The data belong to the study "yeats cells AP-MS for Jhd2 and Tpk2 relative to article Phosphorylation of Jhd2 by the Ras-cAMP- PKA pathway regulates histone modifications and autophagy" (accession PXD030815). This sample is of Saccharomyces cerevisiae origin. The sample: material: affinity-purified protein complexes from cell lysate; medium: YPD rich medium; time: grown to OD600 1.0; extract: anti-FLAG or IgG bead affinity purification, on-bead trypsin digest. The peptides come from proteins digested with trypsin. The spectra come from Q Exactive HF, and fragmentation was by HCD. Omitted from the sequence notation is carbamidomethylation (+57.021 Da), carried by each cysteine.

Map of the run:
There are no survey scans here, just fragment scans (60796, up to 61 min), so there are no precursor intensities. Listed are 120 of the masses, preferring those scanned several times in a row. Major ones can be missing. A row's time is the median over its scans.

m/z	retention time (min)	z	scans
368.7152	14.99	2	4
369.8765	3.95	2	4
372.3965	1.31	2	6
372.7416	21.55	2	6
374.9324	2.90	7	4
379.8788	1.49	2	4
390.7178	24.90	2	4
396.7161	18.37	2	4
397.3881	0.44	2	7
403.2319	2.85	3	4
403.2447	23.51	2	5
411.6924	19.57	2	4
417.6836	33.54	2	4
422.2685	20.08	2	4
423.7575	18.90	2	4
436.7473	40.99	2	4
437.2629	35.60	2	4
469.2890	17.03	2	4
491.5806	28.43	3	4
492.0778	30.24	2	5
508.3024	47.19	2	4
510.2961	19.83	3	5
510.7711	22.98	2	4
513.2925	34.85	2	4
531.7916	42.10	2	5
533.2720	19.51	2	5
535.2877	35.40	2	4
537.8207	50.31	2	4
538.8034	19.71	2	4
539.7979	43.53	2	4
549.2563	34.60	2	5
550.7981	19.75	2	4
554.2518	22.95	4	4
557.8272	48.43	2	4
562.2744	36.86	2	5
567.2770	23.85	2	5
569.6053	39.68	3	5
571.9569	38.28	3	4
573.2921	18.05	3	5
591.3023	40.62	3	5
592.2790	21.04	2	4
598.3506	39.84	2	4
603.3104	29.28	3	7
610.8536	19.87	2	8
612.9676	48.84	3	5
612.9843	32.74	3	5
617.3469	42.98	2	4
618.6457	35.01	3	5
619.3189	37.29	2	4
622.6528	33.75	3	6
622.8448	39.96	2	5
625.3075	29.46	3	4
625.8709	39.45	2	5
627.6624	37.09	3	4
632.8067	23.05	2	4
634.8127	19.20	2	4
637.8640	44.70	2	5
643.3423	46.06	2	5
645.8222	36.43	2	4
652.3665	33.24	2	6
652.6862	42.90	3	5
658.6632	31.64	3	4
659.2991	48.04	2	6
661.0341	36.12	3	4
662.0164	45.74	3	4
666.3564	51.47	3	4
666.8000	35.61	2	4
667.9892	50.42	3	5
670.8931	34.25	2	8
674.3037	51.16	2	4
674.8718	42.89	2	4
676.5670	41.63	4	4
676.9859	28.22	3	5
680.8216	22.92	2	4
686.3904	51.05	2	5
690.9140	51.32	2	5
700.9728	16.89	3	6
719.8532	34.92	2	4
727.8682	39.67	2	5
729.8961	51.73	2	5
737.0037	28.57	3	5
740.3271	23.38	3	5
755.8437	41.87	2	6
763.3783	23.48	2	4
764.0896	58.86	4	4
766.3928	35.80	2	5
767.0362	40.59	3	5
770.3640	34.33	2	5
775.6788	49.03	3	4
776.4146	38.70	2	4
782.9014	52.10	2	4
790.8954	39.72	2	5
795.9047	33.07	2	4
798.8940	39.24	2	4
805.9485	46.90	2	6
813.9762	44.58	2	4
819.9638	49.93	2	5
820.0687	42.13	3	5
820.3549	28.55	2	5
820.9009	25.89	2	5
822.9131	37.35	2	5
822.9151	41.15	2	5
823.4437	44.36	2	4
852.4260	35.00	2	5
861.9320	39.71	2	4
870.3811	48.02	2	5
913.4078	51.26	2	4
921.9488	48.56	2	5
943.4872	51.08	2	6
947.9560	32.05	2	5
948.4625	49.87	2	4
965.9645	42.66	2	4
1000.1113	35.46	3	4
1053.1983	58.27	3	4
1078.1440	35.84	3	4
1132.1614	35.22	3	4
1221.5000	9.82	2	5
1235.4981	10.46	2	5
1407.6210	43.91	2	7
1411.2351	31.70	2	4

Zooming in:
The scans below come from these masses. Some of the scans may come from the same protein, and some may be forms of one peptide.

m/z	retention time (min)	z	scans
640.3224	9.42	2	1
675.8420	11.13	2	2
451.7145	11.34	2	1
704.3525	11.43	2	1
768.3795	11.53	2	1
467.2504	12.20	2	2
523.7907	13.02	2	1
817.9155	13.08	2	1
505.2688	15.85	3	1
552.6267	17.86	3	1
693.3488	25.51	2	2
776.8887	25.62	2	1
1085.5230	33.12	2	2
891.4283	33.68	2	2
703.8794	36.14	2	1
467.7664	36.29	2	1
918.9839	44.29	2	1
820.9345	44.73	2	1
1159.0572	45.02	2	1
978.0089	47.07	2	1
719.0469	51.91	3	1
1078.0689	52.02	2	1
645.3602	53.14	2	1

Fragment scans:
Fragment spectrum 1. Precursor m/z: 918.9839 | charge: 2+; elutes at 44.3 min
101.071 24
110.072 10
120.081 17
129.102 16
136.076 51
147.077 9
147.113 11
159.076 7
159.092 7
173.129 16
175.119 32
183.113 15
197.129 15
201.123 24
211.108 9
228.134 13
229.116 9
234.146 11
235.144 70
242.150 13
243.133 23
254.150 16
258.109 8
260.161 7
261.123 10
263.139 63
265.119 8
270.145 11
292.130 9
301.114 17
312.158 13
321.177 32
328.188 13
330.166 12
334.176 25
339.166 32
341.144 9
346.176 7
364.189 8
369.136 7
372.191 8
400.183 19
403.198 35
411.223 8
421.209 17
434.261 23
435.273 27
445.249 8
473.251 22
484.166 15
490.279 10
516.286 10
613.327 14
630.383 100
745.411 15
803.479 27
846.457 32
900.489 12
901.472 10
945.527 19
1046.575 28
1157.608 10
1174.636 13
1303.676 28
Peak annotations:
mz,ion
101.071,Imm-Q
129.102,y1-H2O
136.076,Imm-Y
147.113,y1
159.076,internal AS
173.129,internal SI-CO
183.113,internal SI-H2O
197.129,internal PV
201.123,internal SI
234.146,y2
235.144,a2
243.133,internal IE
258.109,internal EQ
263.139,b2
312.158,internal DPV
321.177,y3
330.166,internal SIE
334.176,b3
403.198,b4-H2O
421.209,b4
434.261,y4
516.286,b5-H2O
630.383,y6
745.411,y7
846.457,y8
945.527,y9
1046.575,y10
1157.608,y11-NH3
1174.636,y11
1303.676,y12
Likeliest peptide: YVASIEQTVTDPVLSSK
Assignment confidence: almost certain, 99%
Runners-up: nothing close
From: Ribosome-associated molecular chaperone SSB2 (SSB2, P40150) (or a close relative)

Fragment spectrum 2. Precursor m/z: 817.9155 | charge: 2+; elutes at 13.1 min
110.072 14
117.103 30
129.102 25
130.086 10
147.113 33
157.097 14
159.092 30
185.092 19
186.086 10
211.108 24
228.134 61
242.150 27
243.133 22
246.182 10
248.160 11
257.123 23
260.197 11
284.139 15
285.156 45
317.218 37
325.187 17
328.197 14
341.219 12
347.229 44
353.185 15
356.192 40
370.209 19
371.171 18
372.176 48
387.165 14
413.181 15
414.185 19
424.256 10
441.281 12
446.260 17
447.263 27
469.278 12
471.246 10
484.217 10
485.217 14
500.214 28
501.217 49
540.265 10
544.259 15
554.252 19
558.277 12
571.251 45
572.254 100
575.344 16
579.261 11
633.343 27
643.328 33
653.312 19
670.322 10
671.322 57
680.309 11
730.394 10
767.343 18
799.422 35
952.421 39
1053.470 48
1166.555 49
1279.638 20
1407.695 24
Peak annotations:
mz,ion
129.102,y1-H2O
130.086,y1-NH3
147.113,y1
211.108,b2-NH3
228.134,b2
242.150,internal GAI
248.160,y2
257.123,internal QGA
285.156,b3
328.197,a4
356.192,b4
370.209,internal QGAI
441.281,a5
469.278,b5
579.261,y5
680.309,y6
767.343,y7
952.421,y9
1053.470,y10
1166.555,y11
1279.638,y12
1407.695,y14
Likeliest peptide: VQGAILTGQSTSDETK
Assignment confidence: almost certain, 99%
Runners-up: nothing close
From: Ribosome-associated molecular chaperone SSB2 (SSB2, P40150) (or a close relative)

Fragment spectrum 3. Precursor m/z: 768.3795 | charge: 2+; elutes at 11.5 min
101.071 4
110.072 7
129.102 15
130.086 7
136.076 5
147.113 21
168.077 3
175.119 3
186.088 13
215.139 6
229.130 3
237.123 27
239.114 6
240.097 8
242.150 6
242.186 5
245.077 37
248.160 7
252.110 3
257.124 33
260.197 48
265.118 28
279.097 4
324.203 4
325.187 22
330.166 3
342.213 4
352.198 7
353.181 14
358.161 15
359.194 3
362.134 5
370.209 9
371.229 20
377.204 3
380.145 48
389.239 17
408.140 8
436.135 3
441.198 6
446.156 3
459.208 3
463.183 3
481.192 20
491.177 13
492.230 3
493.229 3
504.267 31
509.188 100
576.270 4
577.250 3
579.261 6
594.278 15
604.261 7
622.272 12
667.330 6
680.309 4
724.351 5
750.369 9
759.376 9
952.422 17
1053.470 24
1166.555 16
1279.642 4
Against scan 2, this peptide measures about 99.07 Da lighter. Recurring here: scan 2's y1, y2, y5, y6, y9, y10, y11 and y12. Moved by the same mass: that scan's b3 to 186.088 (b2 here), b4 to 257.124 (b3 here), b5 to 370.209 (b4 here).
Peak annotations:
mz,ion
101.071,a1
129.102,y1-H2O
130.086,y1-NH3
147.113,y1
168.077,b2-H2O
186.088,b2
229.130,a3
239.114,b3-H2O
240.097,b3-NH3
242.150,internal GAI
248.160,y2
257.124,b3
342.213,a4
352.198,b4-H2O
353.181,b4-NH3
359.194,y3-H2O
370.209,b4
377.204,y3
492.230,y4
579.261,y5
667.330,y13-NH3 2+
680.309,y6
759.376,precursor-H2O 2+
952.422,y9
1053.470,y10
1166.555,y11
1279.642,y12
Likeliest peptide: QGAILTGQSTSDETK
Assignment confidence: almost certain, 99%
Runners-up: nothing close
From: Ribosome-associated molecular chaperone SSB2 (SSB2, P40150) (or a close relative)

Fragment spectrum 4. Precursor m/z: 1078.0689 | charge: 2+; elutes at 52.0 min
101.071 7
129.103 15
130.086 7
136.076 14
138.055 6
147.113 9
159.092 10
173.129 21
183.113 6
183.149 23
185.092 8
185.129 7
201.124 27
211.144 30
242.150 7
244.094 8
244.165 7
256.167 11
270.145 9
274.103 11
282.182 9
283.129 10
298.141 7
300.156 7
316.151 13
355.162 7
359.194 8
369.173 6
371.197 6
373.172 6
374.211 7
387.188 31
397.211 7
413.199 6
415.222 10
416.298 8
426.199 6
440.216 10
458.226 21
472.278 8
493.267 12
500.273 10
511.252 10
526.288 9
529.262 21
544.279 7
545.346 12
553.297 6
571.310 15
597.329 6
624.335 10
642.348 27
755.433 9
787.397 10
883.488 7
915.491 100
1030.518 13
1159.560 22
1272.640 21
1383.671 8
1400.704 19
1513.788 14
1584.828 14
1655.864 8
Peak annotations:
mz,ion
101.071,Imm-Q
129.103,y1-H2O
130.086,y1-NH3
147.113,y1
173.129,a2
183.113,b2-H2O
185.092,internal PS
185.129,internal AL
201.124,b2
242.150,internal LQ
256.167,internal ALA
274.103,internal SDA
298.141,b3-H2O
300.156,internal DAL
316.151,b3
359.194,a4
387.188,b4
416.298,y3
472.278,a5
500.273,b5
545.346,y4
553.297,b6-H2O
571.310,b6
624.335,b7-H2O
642.348,b7
755.433,b8
883.488,b9
915.491,y8
1030.518,y9
1159.560,y10
1272.640,y11
1383.671,y12-NH3
1400.704,y12
1513.788,y13
1584.828,y14
1655.864,y15
Likeliest peptide: LSDALAALQIEDPSADELRK
Assignment confidence: almost certain, 99%
Runners-up: nothing close
From: Ribosome-associated molecular chaperone SSB2 (SSB2, P40150) (or a close relative)

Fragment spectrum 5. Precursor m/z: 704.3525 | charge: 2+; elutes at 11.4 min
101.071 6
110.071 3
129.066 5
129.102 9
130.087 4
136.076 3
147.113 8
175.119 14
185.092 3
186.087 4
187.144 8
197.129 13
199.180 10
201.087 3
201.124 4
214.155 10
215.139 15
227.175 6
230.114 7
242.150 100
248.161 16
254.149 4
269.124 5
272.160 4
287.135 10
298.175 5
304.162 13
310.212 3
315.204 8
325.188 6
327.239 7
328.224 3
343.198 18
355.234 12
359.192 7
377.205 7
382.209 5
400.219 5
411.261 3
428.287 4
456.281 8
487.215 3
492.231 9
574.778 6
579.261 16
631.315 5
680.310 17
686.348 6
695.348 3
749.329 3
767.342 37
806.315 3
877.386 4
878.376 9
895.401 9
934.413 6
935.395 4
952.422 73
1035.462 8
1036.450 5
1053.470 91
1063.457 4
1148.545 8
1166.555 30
Relative to scan 3, this peptide measures about 128.05 Da lighter. Recurring here: that scan's y2, y3, y4, y5, y6, y9, y10 and y11. Moved by the same mass: that scan's b3 to 129.066 (b2 here), b4 to 242.150 (b3 here).
Peak annotations:
mz,ion
101.071,a2
129.066,b2
129.102,y1-H2O
130.087,y1-NH3
147.113,y1
186.087,internal GQ
187.144,internal LT-CO
197.129,internal LT-H2O
199.180,internal IL-CO
214.155,a3
215.139,internal LT
227.175,internal IL
242.150,b3
248.161,y2
254.149,internal LTG-H2O
269.124,internal TGQ-H2O
272.160,internal LTG
287.135,internal TGQ
310.212,internal ILT-H2O
327.239,a4
328.224,internal ILT
355.234,b4
359.192,y3-H2O
377.205,y3
400.219,internal LTGQ
428.287,a5
456.281,b5
492.231,y4
574.778,y11-H2O 2+
579.261,y5
631.315,y12-H2O 2+
680.310,y6
695.348,precursor-H2O 2+
749.329,y7-H2O
767.342,y7
877.386,y8-H2O
878.376,y8-NH3
895.401,y8
934.413,y9-H2O
935.395,y9-NH3
952.422,y9
1035.462,y10-H2O
1036.450,y10-NH3
1053.470,y10
1148.545,y11-H2O
1166.555,y11
Likeliest peptide: GAILTGQSTSDETK
Assignment confidence: almost certain, 99%
Runners-up: nothing close
From: Ribosome-associated molecular chaperone SSB2 (SSB2, P40150) (or a close relative)

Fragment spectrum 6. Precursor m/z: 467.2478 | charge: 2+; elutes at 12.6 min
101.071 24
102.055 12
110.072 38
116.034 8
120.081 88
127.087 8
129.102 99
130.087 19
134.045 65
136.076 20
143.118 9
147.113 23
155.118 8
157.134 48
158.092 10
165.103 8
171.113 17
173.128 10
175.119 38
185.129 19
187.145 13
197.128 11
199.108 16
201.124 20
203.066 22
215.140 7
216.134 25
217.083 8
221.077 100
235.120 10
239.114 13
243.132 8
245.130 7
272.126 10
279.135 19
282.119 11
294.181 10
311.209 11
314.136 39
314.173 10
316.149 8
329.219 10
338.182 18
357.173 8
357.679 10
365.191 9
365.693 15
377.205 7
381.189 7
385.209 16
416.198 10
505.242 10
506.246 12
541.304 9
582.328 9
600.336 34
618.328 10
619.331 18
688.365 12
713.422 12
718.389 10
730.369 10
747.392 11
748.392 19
Peak annotations:
mz,ion
102.055,Imm-E
116.034,y1-H2O
134.045,y1
199.108,b2-NH3
203.066,y2-H2O
216.134,b2
221.077,y2
272.126,internal EAA
311.209,b3-H2O
314.173,internal IEA
316.149,y3-H2O
329.219,b3
385.209,internal IEAA
582.328,b6-H2O
600.336,b6
713.422,b7
Likeliest peptide: SKIEAALSD
Assignment confidence: almost certain, 98%
Runners-up: nothing close
From: Ribosome-associated molecular chaperone SSB2 (SSB2, P40150) (or a close relative)

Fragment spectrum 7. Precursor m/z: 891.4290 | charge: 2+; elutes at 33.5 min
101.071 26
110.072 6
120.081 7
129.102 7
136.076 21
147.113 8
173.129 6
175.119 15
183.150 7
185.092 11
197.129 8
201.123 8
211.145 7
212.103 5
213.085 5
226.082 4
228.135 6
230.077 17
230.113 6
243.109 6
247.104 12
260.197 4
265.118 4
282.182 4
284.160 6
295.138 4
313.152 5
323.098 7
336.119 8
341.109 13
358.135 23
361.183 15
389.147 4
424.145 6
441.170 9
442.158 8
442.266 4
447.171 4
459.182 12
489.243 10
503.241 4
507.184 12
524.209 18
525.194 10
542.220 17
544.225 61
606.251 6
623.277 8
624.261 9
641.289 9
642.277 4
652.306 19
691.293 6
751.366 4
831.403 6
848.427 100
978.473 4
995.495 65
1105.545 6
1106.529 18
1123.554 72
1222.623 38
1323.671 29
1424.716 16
Peak annotations:
mz,ion
101.071,Imm-Q
120.081,Imm-F
136.076,Imm-Y
173.129,internal TV-CO
175.119,y1
197.129,internal PV
201.123,internal TV
212.103,internal QT-H2O
228.135,internal VQ
230.077,b2
230.113,internal QT
243.109,internal NQ
341.109,b3-NH3
358.135,b3
361.183,y3
441.170,b4-H2O
442.158,b4-NH3
459.182,b4
489.243,y4
542.220,b5-H2O
641.289,b6-H2O
642.277,b6-NH3
652.306,y5
831.403,y7-NH3
848.427,y7
978.473,y8-NH3
995.495,y8
1105.545,y9-H2O
1106.529,y9-NH3
1123.554,y9
1222.623,y10
1323.671,y11
1424.716,y12
Likeliest peptide: DNQTTVQFPVYQGER
Assignment confidence: almost certain, 99%
Runners-up: nothing close
From: Ribosome-associated molecular chaperone SSB2 (SSB2, P40150) (or a close relative)

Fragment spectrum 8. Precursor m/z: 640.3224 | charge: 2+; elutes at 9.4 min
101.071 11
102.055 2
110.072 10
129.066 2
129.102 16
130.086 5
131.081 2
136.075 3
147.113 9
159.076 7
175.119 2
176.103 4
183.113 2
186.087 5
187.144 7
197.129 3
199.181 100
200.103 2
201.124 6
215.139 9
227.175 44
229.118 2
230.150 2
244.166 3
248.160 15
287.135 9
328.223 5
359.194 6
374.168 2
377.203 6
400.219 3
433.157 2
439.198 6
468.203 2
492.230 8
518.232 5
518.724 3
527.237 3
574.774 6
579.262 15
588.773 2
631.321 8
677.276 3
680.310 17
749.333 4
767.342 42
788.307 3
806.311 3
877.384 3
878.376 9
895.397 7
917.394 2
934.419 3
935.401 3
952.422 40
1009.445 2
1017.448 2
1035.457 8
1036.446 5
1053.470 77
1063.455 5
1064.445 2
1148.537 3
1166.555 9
Against scan 5, the neutral mass is about 128.06 Da lighter. The peaks in common include that scan's y4, y5, y6, y7, y8, y9, y10 and y11. Moved by the same mass: that scan's b4 to 227.175 (b2 here), b5 to 328.223 (b3 here).
Peak annotations:
mz,ion
101.071,Imm-Q
102.055,Imm-E
129.102,y1-H2O
130.086,y1-NH3
131.081,internal TG-CO
147.113,y1
159.076,internal TG
186.087,internal GQ
187.144,internal LT-CO
197.129,internal LT-H2O
199.181,a2
215.139,internal LT
227.175,b2
230.150,y2-H2O
248.160,y2
287.135,internal TGQ
328.223,b3
359.194,y3-H2O
374.168,internal TGQS
377.203,y3
400.219,internal LTGQ
433.157,internal TSDE
439.198,y8-H2O 2+
468.203,y9-NH3 2+
492.230,y4
518.232,y10-H2O 2+
518.724,y10-NH3 2+
527.237,y10 2+
574.774,y11-H2O 2+
579.262,y5
631.321,precursor-H2O 2+
680.310,y6
749.333,y7-H2O
767.342,y7
877.384,y8-H2O
878.376,y8-NH3
895.397,y8
934.419,y9-H2O
935.401,y9-NH3
952.422,y9
1035.457,y10-H2O
1036.446,y10-NH3
1053.470,y10
1148.537,y11-H2O
1166.555,y11
Likeliest peptide: ILTGQSTSDETK
Assignment confidence: almost certain, 99%
Runners-up: nothing close
From: Ribosome-associated molecular chaperone SSB2 (SSB2, P40150) (or a close relative)

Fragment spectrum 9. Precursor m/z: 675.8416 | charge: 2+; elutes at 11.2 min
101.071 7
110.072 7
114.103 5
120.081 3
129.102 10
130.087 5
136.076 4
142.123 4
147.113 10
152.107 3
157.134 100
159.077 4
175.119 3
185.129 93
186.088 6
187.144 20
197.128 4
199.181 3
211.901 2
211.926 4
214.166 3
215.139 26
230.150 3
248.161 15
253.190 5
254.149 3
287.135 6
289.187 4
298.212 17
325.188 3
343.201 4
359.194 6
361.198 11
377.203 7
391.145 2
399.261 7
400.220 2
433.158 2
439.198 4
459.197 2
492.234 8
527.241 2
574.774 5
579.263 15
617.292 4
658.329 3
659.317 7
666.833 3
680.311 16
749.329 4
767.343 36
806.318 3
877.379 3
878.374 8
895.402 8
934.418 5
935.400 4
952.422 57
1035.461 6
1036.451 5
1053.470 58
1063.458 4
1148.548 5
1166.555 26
Relative to scan 5, the neutral mass is about 57.02 Da lighter. Shared peaks include scan 5's y4, y5, y6, y7, y8, y9, y10 and y11. Shifted by that mass: that scan's b3 to 185.129 (b2 here), b4 to 298.212 (b3 here), b5 to 399.261 (b4 here).
Peak annotations:
mz,ion
101.071,Imm-Q
129.102,y1-H2O
130.087,y1-NH3
147.113,y1
157.134,a2
159.077,internal TG
185.129,b2
186.088,internal GQ
187.144,internal LT-CO
197.128,internal LT-H2O
215.139,internal LT
230.150,y2-H2O
248.161,y2
287.135,internal TGQ
298.212,b3
359.194,y3-H2O
377.203,y3
391.145,internal STSD
399.261,b4
400.220,internal LTGQ
433.158,internal TSDE
439.198,y8-H2O 2+
492.234,y4
527.241,y10 2+
574.774,y11-H2O 2+
579.263,y5
666.833,precursor-H2O 2+
680.311,y6
749.329,y7-H2O
767.343,y7
878.374,y8-NH3
895.402,y8
934.418,y9-H2O
935.400,y9-NH3
952.422,y9
1035.461,y10-H2O
1036.451,y10-NH3
1053.470,y10
1148.548,y11-H2O
1166.555,y11
Likeliest peptide: AILTGQSTSDETK
Assignment confidence: almost certain, 99%
Runners-up: nothing close
From: Ribosome-associated molecular chaperone SSB2 (SSB2, P40150) (or a close relative)

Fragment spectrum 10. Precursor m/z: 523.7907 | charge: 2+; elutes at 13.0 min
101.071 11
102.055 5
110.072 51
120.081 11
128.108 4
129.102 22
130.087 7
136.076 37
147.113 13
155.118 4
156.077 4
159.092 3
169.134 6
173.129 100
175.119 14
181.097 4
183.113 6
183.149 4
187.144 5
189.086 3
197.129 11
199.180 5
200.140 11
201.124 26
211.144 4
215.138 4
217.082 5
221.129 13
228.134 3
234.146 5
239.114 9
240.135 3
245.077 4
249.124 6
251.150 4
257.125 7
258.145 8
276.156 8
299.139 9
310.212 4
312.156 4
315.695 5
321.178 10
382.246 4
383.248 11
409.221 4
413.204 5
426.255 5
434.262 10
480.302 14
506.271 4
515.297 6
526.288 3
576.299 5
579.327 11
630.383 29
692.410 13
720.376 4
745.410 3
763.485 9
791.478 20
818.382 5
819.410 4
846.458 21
Relative to scan 1, this peptide measures about 790.39 Da lighter. Recurring here: that scan's y1, y2, y3, y4, y6, y7 and y8.
Peak annotations:
mz,ion
129.102,y1-H2O
130.087,y1-NH3
147.113,y1
173.129,a2
183.113,b2-H2O
201.124,b2
234.146,y2
310.212,internal PVL
312.156,internal DPV
315.695,y6 2+
321.178,y3
413.204,internal VTDP
434.262,y4
630.383,y6
745.410,y7
846.458,y8
Likeliest peptide: TVTDPVLSSK
Assignment confidence: almost certain, 99%
Runners-up: nothing close
From: Ribosome-associated molecular chaperone SSB2 (SSB2, P40150) (or a close relative)

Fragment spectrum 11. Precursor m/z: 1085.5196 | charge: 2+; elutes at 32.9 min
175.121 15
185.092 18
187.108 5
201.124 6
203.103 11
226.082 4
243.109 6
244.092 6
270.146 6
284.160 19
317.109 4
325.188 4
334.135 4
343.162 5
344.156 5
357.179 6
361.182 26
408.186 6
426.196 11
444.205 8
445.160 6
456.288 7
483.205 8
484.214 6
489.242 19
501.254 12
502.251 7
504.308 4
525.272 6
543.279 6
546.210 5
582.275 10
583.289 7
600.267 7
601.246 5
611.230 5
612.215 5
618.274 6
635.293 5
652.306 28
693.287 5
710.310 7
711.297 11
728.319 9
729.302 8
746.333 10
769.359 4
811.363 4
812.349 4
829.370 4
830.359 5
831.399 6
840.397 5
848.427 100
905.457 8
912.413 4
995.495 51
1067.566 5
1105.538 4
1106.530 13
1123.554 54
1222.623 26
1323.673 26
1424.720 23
Relative to scan 7, the neutral mass is about 388.18 Da heavier. Recurring here: scan 7's y4, y5, y7, y8, y9, y10, y11 and y12. Moved by the same mass: scan 7's b2 to 618.274 (b6 here), b3 to 746.333 (b7 here).
Peak annotations:
mz,ion
175.121,y1
185.092,b2-H2O
187.108,internal VS
201.124,internal TV
203.103,b2
243.109,internal NQ
284.160,b3-H2O
317.109,internal SDN
344.156,y3-NH3
361.182,y3
489.242,y4
600.267,b6-H2O
601.246,b6-NH3
618.274,b6
652.306,y5
728.319,b7-H2O
729.302,b7-NH3
746.333,b7
829.370,b8-H2O
830.359,b8-NH3
831.399,y7-NH3
848.427,y7
995.495,y8
1105.538,y9-H2O
1106.530,y9-NH3
1123.554,y9
1222.623,y10
1323.673,y11
1424.720,y12
Likeliest peptide: TTVSDNQTTVQFPVYQGER
Assignment confidence: almost certain, 99%
Runners-up: nothing close
From: Ribosome-associated molecular chaperone SSB2 (SSB2, P40150)

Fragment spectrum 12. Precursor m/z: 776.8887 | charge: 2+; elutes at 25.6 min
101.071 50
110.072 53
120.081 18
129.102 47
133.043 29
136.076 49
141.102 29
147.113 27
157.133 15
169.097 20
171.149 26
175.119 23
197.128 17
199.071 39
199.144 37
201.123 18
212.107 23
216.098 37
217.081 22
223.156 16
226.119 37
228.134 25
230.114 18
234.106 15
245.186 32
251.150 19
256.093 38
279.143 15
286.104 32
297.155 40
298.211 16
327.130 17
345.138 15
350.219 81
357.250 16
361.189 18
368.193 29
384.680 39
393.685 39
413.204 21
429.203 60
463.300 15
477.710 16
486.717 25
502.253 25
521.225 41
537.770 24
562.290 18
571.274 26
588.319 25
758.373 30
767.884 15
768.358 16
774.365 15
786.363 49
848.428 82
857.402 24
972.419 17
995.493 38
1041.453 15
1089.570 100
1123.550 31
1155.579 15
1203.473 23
Relative to scan 7, this peptide measures about 229.08 Da lighter. The peaks in common include scan 7's y1, y3, y7, y8 and y9.
Peak annotations:
mz,ion
101.071,a1
120.081,Imm-F
136.076,Imm-Y
175.119,y1
212.107,b2-H2O
230.114,b2
361.189,y3
413.204,b4-NH3
562.290,y9 2+
767.884,precursor-H2O 2+
848.428,y7
995.493,y8
1123.550,y9
Likeliest peptide: QTTVQFPVYQGER
Assignment confidence: almost certain, 99%
Runners-up: nothing close
From: Ribosome-associated molecular chaperone SSB2 (SSB2, P40150) (or a close relative)

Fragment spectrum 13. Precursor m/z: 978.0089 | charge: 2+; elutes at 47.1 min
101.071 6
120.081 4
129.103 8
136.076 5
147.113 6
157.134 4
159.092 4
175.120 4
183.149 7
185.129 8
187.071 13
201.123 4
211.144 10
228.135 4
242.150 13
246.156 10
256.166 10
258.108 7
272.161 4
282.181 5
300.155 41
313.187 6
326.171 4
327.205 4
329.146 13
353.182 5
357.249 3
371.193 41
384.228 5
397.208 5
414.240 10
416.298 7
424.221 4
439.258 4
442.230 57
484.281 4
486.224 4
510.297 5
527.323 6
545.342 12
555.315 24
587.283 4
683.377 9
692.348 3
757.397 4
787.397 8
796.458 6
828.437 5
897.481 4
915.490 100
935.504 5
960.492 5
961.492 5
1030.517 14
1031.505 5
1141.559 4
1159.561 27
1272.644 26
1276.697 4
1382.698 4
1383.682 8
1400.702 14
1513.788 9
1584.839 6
Relative to scan 4, this peptide measures about 200.12 Da lighter. Shared peaks include that scan's y3, y4, y8, y9, y10, y11, y12 and y13. Shifted by that mass: that scan's b4 to 187.071 (b2 here), b5 to 300.155 (b3 here), b6 to 371.193 (b4 here), b7 to 442.230 (b5 here), b8 to 555.315 (b6 here).
Peak annotations:
mz,ion
101.071,Imm-Q
129.103,y1-H2O
147.113,y1
157.134,internal AL-CO
185.129,internal AL
187.071,b2
242.150,internal LQ
256.166,internal ALA
272.161,a3
300.155,b3
313.187,internal ALQ
327.205,internal ALAA
353.182,b4-H2O
371.193,b4
416.298,y3
424.221,b5-H2O
442.230,b5
486.224,internal QIED
527.323,a6
545.342,y4
555.315,b6
683.377,b7
692.348,y12-NH3 2+
757.397,y13 2+
796.458,b8
828.437,y15 2+
897.481,y8-H2O
915.490,y8
1030.517,y9
1141.559,y10-H2O
1159.561,y10
1272.644,y11
1382.698,y12-H2O
1383.682,y12-NH3
1400.702,y12
1513.788,y13
Likeliest peptide: DALAALQIEDPSADELRK
Assignment confidence: almost certain, 99%
Runners-up: nothing close
From: Ribosome-associated molecular chaperone SSB2 (SSB2, P40150) (or a close relative)

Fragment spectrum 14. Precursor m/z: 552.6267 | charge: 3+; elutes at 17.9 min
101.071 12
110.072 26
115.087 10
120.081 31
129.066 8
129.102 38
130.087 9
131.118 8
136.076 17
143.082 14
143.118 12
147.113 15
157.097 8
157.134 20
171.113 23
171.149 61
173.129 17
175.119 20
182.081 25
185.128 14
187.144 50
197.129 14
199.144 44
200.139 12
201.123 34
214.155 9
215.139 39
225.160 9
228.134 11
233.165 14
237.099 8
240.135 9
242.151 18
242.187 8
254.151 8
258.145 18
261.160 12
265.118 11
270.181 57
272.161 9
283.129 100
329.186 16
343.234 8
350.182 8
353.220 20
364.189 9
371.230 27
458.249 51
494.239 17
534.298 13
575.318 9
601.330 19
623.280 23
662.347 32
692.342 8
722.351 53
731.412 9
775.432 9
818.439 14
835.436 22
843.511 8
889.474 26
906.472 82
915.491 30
Against scan 13, this peptide measures about 299.14 Da lighter. The peaks in common include that scan's y1 and y8. Shifted by that mass: that scan's b5 to 143.082 (b2 here).
Peak annotations:
mz,ion
101.071,Imm-Q
115.087,a2
129.102,y1-H2O
130.087,y1-NH3
143.082,b2
147.113,y1
200.139,y3-NH3 2+
458.249,y8 2+
692.342,y12-NH3 2+
731.412,y6
818.439,y7
915.491,y8
Likeliest peptide: AALQIEDPSADELRK
Assignment confidence: more likely than not, 75%
Runners-up: nothing close
From: Ribosome-associated molecular chaperone SSB2 (SSB2, P40150) (or a close relative), if the peptide is right

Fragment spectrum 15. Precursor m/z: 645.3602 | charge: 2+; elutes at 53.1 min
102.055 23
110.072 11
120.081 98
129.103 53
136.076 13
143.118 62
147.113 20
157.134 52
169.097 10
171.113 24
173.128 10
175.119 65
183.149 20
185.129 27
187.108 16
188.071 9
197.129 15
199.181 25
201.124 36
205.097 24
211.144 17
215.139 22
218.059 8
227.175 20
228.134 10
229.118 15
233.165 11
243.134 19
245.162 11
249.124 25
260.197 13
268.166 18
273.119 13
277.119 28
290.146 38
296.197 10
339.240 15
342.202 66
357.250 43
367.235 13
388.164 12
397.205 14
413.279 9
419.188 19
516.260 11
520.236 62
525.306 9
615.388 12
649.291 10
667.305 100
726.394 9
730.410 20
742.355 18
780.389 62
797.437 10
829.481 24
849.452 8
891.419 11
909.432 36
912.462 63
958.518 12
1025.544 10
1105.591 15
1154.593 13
Peak annotations:
mz,ion
102.055,Imm-E
120.081,Imm-F
129.103,y1-H2O
147.113,y1
157.134,a2
185.129,b2
260.197,y2
413.279,y4-NH3
615.388,y6
730.410,y7
829.481,y8
958.518,y9
1105.591,y10
Likeliest peptide: AIFEVDANGILK
Assignment confidence: highly likely, 95%
Runners-up: nothing close
From: Ribosome-associated molecular chaperone SSB2 (SSB2, P40150) (or a close relative)

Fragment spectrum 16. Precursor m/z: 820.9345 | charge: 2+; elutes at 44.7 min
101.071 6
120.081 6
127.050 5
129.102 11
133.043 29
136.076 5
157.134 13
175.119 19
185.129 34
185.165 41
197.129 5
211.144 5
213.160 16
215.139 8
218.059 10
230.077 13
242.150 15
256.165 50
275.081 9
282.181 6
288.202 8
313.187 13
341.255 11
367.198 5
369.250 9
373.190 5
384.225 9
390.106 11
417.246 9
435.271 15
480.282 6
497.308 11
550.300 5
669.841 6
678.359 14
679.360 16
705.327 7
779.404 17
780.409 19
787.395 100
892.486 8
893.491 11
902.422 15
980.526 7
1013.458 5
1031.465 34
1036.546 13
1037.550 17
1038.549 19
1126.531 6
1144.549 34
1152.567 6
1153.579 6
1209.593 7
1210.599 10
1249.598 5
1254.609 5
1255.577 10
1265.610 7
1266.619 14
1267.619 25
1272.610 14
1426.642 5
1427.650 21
Peak annotations:
mz,ion
101.071,Imm-Q
157.134,a2
175.119,y1
185.129,b2
242.150,internal LQ
256.165,b3
288.202,y2
313.187,internal ALQ
341.255,a4
369.250,b4
384.225,internal AALQ
417.246,y3
480.282,b5-NH3
497.308,b5
787.395,y7
902.422,y8
1013.458,y9-H2O
1031.465,y9
1038.549,b10
1126.531,y10-H2O
1144.549,y10
1255.577,y11-NH3
1272.610,y11
Likeliest peptide: LAALQIEDPSADELR
Assignment confidence: highly likely, 90%
Runners-up: nothing close
From: Ribosome-associated molecular chaperone SSB2 (SSB2, P40150) (or a close relative)

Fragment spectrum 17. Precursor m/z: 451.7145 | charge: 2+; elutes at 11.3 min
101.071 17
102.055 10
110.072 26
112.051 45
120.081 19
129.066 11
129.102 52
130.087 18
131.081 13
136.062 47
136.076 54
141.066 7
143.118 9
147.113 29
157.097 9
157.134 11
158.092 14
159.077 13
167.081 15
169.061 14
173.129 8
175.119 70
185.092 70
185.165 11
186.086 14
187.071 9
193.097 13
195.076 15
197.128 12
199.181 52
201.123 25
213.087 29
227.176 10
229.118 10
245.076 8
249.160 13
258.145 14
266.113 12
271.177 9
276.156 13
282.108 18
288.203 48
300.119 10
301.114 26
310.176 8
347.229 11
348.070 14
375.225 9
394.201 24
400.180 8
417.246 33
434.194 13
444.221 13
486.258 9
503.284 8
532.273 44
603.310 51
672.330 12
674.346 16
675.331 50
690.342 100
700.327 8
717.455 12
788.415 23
Relative to scan 16, this peptide measures about 738.44 Da lighter. The peaks in common include scan 16's y1, y2 and y3.
Peak annotations:
mz,ion
102.055,Imm-E
158.092,y1-NH3
175.119,y1
185.092,a2
195.076,b2-H2O
213.087,b2
271.177,y2-NH3
282.108,b3-H2O
288.203,y2
300.119,b3
394.201,y7 2+
417.246,y3
532.273,y4
603.310,y5
672.330,y6-H2O
690.342,y6
Likeliest peptide: DPSADELR
Assignment confidence: almost certain, 99%
Runners-up: nothing close
From: Ribosome-associated molecular chaperone SSB2 (SSB2, P40150) (or a close relative)

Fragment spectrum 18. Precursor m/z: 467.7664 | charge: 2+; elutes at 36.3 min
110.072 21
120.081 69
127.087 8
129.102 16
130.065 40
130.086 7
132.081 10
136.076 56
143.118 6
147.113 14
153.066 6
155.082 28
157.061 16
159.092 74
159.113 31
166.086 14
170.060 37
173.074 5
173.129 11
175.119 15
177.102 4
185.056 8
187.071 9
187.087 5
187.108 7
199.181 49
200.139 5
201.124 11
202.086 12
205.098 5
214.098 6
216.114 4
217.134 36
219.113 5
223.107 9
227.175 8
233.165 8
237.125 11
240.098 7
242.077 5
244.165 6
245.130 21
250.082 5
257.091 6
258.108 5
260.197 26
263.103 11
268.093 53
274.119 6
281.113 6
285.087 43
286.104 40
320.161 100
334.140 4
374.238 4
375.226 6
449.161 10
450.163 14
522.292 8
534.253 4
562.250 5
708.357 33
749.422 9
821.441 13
Peak annotations:
mz,ion
120.081,Imm-F
129.102,y1-H2O
130.086,y1-NH3
147.113,y1
199.181,a2
227.175,b2
260.197,y2
334.140,internal GEF
375.226,y3
522.292,y4
708.357,y6
821.441,y7
Likeliest peptide: LLGEFDLK
Assignment confidence: highly likely, 95%
Runners-up: nothing close
From: Ribosome-associated molecular chaperone SSB2 (SSB2, P40150) (or a close relative)

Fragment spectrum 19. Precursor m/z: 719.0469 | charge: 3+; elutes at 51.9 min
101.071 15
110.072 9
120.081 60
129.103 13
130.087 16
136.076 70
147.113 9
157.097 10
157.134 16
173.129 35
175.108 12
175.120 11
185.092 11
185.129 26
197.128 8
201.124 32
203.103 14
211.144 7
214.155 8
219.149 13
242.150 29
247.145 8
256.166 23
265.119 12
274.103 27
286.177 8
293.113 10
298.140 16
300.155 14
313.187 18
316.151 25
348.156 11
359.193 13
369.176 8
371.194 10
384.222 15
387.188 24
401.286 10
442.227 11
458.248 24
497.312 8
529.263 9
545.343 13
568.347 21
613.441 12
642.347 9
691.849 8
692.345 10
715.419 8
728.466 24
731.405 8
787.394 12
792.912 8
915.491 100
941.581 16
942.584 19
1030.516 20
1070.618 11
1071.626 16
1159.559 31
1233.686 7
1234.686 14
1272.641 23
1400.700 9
The same neutral mass as scan 4, at another charge and at about the same time. Shared peaks include scan 4's b7, y1, y4, y8, y9, y10, y11 and y12.
Peak annotations:
mz,ion
101.071,Imm-Q
129.103,y1-H2O
130.087,y1-NH3
147.113,y1
173.129,a2
201.124,b2
256.166,internal ALA
274.103,internal SDA
298.140,b3-H2O
300.155,internal DAL
313.187,internal ALQ
316.151,b3
359.193,a4
369.176,b4-H2O
371.194,internal QIE
384.222,internal AALQ
387.188,b4
458.248,y8 2+
545.343,y4
642.347,b7
691.849,y12-H2O 2+
692.345,y12-NH3 2+
731.405,y6
792.912,y14 2+
915.491,y8
1030.516,y9
1159.559,y10
1272.641,y11
1400.700,y12
Likeliest peptide: LSDALAALQIEDPSADELRK
Assignment confidence: almost certain, 99%
Runners-up: nothing close
From: Ribosome-associated molecular chaperone SSB2 (SSB2, P40150) (or a close relative)

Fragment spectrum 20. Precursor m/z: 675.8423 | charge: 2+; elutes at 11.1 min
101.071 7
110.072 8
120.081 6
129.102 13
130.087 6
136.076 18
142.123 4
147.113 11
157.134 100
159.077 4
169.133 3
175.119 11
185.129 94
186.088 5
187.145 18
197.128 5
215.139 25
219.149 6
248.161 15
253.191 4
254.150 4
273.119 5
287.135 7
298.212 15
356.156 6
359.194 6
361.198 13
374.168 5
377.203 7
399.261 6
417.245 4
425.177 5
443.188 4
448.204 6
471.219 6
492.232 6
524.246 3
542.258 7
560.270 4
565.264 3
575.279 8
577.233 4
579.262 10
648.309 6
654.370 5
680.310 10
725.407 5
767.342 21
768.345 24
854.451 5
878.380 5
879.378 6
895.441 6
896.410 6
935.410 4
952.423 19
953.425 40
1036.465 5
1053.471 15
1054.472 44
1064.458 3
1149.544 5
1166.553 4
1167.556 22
Same precursor as scan 9 and at about the same time. Recurring here: that scan's y3, y4, y5, y6, y7, y9, y10 and y11.
Peak annotations:
mz,ion
101.071,Imm-Q
129.102,y1-H2O
130.087,y1-NH3
147.113,y1
157.134,a2
159.077,internal TG
185.129,b2
186.088,internal GQ
187.145,internal LT-CO
197.128,internal LT-H2O
215.139,internal LT
248.161,y2
273.119,internal GQS
287.135,internal TGQ
298.212,b3
359.194,y3-H2O
374.168,internal TGQS
377.203,y3
399.261,b4
448.204,y8 2+
492.232,y4
579.262,y5
680.310,y6
767.342,y7
878.380,y8-NH3
952.423,y9
1053.471,y10
1166.553,y11
Likeliest peptide: AILTGQSTSDETK
Assignment confidence: almost certain, 99%
Runners-up: nothing close
From: Ribosome-associated molecular chaperone SSB2 (SSB2, P40150) (or a close relative)

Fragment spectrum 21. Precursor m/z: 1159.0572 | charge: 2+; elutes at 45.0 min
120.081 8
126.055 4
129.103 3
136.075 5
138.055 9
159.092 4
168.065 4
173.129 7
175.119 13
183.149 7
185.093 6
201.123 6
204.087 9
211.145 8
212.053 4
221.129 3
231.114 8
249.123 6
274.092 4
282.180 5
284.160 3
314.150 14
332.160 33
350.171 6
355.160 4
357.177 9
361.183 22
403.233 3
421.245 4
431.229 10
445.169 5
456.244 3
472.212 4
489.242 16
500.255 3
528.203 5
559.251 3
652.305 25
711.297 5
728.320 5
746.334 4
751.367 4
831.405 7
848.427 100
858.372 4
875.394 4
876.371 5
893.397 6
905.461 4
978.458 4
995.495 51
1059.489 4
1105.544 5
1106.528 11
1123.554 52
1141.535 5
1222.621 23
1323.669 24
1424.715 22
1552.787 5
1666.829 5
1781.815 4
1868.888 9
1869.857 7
Against scan 11, the neutral mass is about 147.08 Da heavier. The peaks in common include scan 11's y4, y5, y7, y8, y9, y10, y11 and y12. Shifted by that mass: scan 11's b2 to 350.171 (b3 here), b7 to 893.397 (b8 here).
Peak annotations:
mz,ion
120.081,Imm-F
136.075,Imm-Y
173.129,internal TV-CO
175.119,y1
201.123,internal TV
221.129,a2
231.114,b2-H2O
249.123,b2
332.160,b3-H2O
350.171,b3
361.183,y3
431.229,b4-H2O
445.169,internal SDNQ
472.212,y4-NH3
489.242,y4
652.305,y5
751.367,y6
831.405,y7-NH3
848.427,y7
875.394,b8-H2O
876.371,b8-NH3
893.397,b8
995.495,y8
1105.544,y9-H2O
1106.528,y9-NH3
1123.554,y9
1222.621,y10
1323.669,y11
1424.715,y12
1552.787,y13
1666.829,y14
1868.888,y16
Likeliest peptide: FTTVSDNQTTVQFPVYQGER
Assignment confidence: almost certain, 99%
Runners-up: nothing close
From: Ribosome-associated molecular chaperone SSB2 (SSB2, P40150)

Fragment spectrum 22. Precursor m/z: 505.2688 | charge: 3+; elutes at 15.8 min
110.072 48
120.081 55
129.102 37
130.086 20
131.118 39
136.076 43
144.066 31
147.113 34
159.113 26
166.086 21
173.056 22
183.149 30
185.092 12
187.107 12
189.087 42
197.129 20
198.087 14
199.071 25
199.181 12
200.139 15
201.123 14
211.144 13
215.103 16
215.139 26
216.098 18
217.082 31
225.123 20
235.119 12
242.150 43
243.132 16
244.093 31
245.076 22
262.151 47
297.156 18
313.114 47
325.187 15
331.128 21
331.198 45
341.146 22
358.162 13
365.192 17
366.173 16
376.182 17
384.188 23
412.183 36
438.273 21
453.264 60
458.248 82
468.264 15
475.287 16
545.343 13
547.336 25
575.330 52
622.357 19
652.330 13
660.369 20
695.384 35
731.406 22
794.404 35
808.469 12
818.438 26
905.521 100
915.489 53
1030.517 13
Against scan 13, the neutral mass is about 441.22 Da lighter. The peaks in common include scan 13's y1, y4, y8 and y9.
Peak annotations:
mz,ion
129.102,y1-H2O
130.086,y1-NH3
147.113,y1
200.139,y3-NH3 2+
225.123,b2-NH3
242.150,b2
358.162,internal IED
458.248,y8 2+
545.343,y4
660.369,y5
731.406,y6
818.438,y7
915.489,y8
1030.517,y9
Likeliest peptide: LQIEDPSADELRK
Assignment confidence: almost certain, 99%
Runners-up: nothing close
From: Ribosome-associated molecular chaperone SSB2 (SSB2, P40150) (or a close relative)

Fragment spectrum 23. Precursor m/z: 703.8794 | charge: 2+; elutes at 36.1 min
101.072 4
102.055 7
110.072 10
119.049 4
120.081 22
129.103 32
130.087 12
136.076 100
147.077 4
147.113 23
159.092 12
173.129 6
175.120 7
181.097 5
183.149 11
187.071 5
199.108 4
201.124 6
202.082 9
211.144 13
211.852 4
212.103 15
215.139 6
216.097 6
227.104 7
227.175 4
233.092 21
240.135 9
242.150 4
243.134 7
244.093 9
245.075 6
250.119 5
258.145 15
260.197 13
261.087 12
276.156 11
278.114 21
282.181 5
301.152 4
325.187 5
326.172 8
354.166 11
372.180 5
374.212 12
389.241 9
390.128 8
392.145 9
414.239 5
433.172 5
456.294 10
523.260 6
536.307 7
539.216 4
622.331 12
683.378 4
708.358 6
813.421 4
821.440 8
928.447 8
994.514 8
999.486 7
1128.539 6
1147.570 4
Relative to scan 18, this peptide measures about 472.23 Da heavier. Shared peaks include scan 18's y1, y2, y6 and y7.
Peak annotations:
mz,ion
102.055,Imm-E
120.081,Imm-F
129.103,y1-H2O
130.087,y1-NH3
147.113,y1
240.135,b2-H2O
258.145,b2
260.197,y2
708.358,y6
821.440,y7
1147.570,b10
Likeliest peptide: KENTLLGEFDLK
Assignment confidence: highly likely, 85%
Runners-up: nothing close
From: Ribosome-associated molecular chaperone SSB2 (SSB2, P40150) (or a close relative)

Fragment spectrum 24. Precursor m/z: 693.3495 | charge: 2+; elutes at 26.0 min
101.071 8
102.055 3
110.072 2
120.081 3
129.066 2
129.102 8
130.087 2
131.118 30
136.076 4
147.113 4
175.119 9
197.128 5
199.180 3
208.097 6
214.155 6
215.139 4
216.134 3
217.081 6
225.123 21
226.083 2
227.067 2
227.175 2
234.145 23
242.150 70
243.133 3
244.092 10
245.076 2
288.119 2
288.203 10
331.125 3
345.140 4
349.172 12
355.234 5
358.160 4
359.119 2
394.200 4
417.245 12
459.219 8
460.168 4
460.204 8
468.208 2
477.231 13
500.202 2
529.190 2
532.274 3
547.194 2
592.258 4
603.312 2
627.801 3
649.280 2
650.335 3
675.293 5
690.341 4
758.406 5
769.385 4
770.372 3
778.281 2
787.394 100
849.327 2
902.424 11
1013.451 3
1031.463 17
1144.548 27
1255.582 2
Compared with scan 22, the neutral mass is about 128.10 Da lighter. Shared peaks include scan 22's b2. Shifted by that mass: scan 22's y4 to 417.245 (y3 here), y5 to 532.274 (y4 here), y6 to 603.312 (y5 here), y7 to 690.341 (y6 here), y8 to 787.394 (y7 here).
Peak annotations:
mz,ion
101.071,Imm-Q
102.055,Imm-E
175.119,y1
214.155,a2
215.139,internal IE-CO
217.081,internal ED-CO
225.123,b2-NH3
227.067,internal ED-H2O
242.150,b2
243.133,internal IE
245.076,internal ED
288.203,y2
355.234,b3
358.160,internal IED
394.200,y7 2+
417.245,y3
500.202,internal PSADE
532.274,y4
603.312,y5
627.801,y11-H2O 2+
690.341,y6
769.385,y7-H2O
770.372,y7-NH3
787.394,y7
902.424,y8
1013.451,y9-H2O
1031.463,y9
1144.548,y10
1255.582,y11-NH3
Likeliest peptide: LQIEDPSADELR
Assignment confidence: almost certain, 99%
Runners-up: nothing close
From: Ribosome-associated molecular chaperone SSB2 (SSB2, P40150) (or a close relative)

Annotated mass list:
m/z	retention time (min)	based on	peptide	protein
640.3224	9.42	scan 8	ILTGQSTSDETK	SSB2 (or a close relative)
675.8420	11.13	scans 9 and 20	AILTGQSTSDETK	SSB2 (or a close relative)
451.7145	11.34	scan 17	DPSADELR	SSB2 (or a close relative)
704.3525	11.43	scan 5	GAILTGQSTSDETK	SSB2 (or a close relative)
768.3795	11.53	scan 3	QGAILTGQSTSDETK	SSB2 (or a close relative)
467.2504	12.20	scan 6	SKIEAALSD	SSB2 (or a close relative)
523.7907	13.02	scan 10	TVTDPVLSSK	SSB2 (or a close relative)
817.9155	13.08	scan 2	VQGAILTGQSTSDETK	SSB2 (or a close relative)
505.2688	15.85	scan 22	LQIEDPSADELRK	SSB2 (or a close relative)
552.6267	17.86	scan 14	AALQIEDPSADELRK (uncertain)	SSB2 (or a close relative), if the peptide is right
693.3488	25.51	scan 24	LQIEDPSADELR	SSB2 (or a close relative)
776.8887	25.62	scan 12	QTTVQFPVYQGER	SSB2 (or a close relative)
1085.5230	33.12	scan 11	TTVSDNQTTVQFPVYQGER	SSB2
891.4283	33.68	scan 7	DNQTTVQFPVYQGER	SSB2 (or a close relative)
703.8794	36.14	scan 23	KENTLLGEFDLK	SSB2 (or a close relative)
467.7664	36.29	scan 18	LLGEFDLK	SSB2 (or a close relative)
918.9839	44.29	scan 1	YVASIEQTVTDPVLSSK	SSB2 (or a close relative)
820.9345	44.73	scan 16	LAALQIEDPSADELR	SSB2 (or a close relative)
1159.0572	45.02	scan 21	FTTVSDNQTTVQFPVYQGER	SSB2
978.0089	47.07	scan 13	DALAALQIEDPSADELRK	SSB2 (or a close relative)
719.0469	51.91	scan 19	LSDALAALQIEDPSADELRK	SSB2 (or a close relative)
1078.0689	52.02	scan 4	LSDALAALQIEDPSADELRK	SSB2 (or a close relative)
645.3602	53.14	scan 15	AIFEVDANGILK	SSB2 (or a close relative)

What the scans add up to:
- Scans 1, 2, 3, 4, 5, 6, 7, 8, 9, 10, 11, 12, 13, 15, 16, 17, 18, 19, 20, 21, 22, 23 and 24: 21 peptides of Ribosome-associated molecular chaperone SSB2 (SSB2, P40150). These scans cover residues 378-393, 432-451, 455-466, 480-491, 549-565 and 572-597 of its 613 residues. 19 of the peptides could also come from a close relative. Scan 14 may belong here too.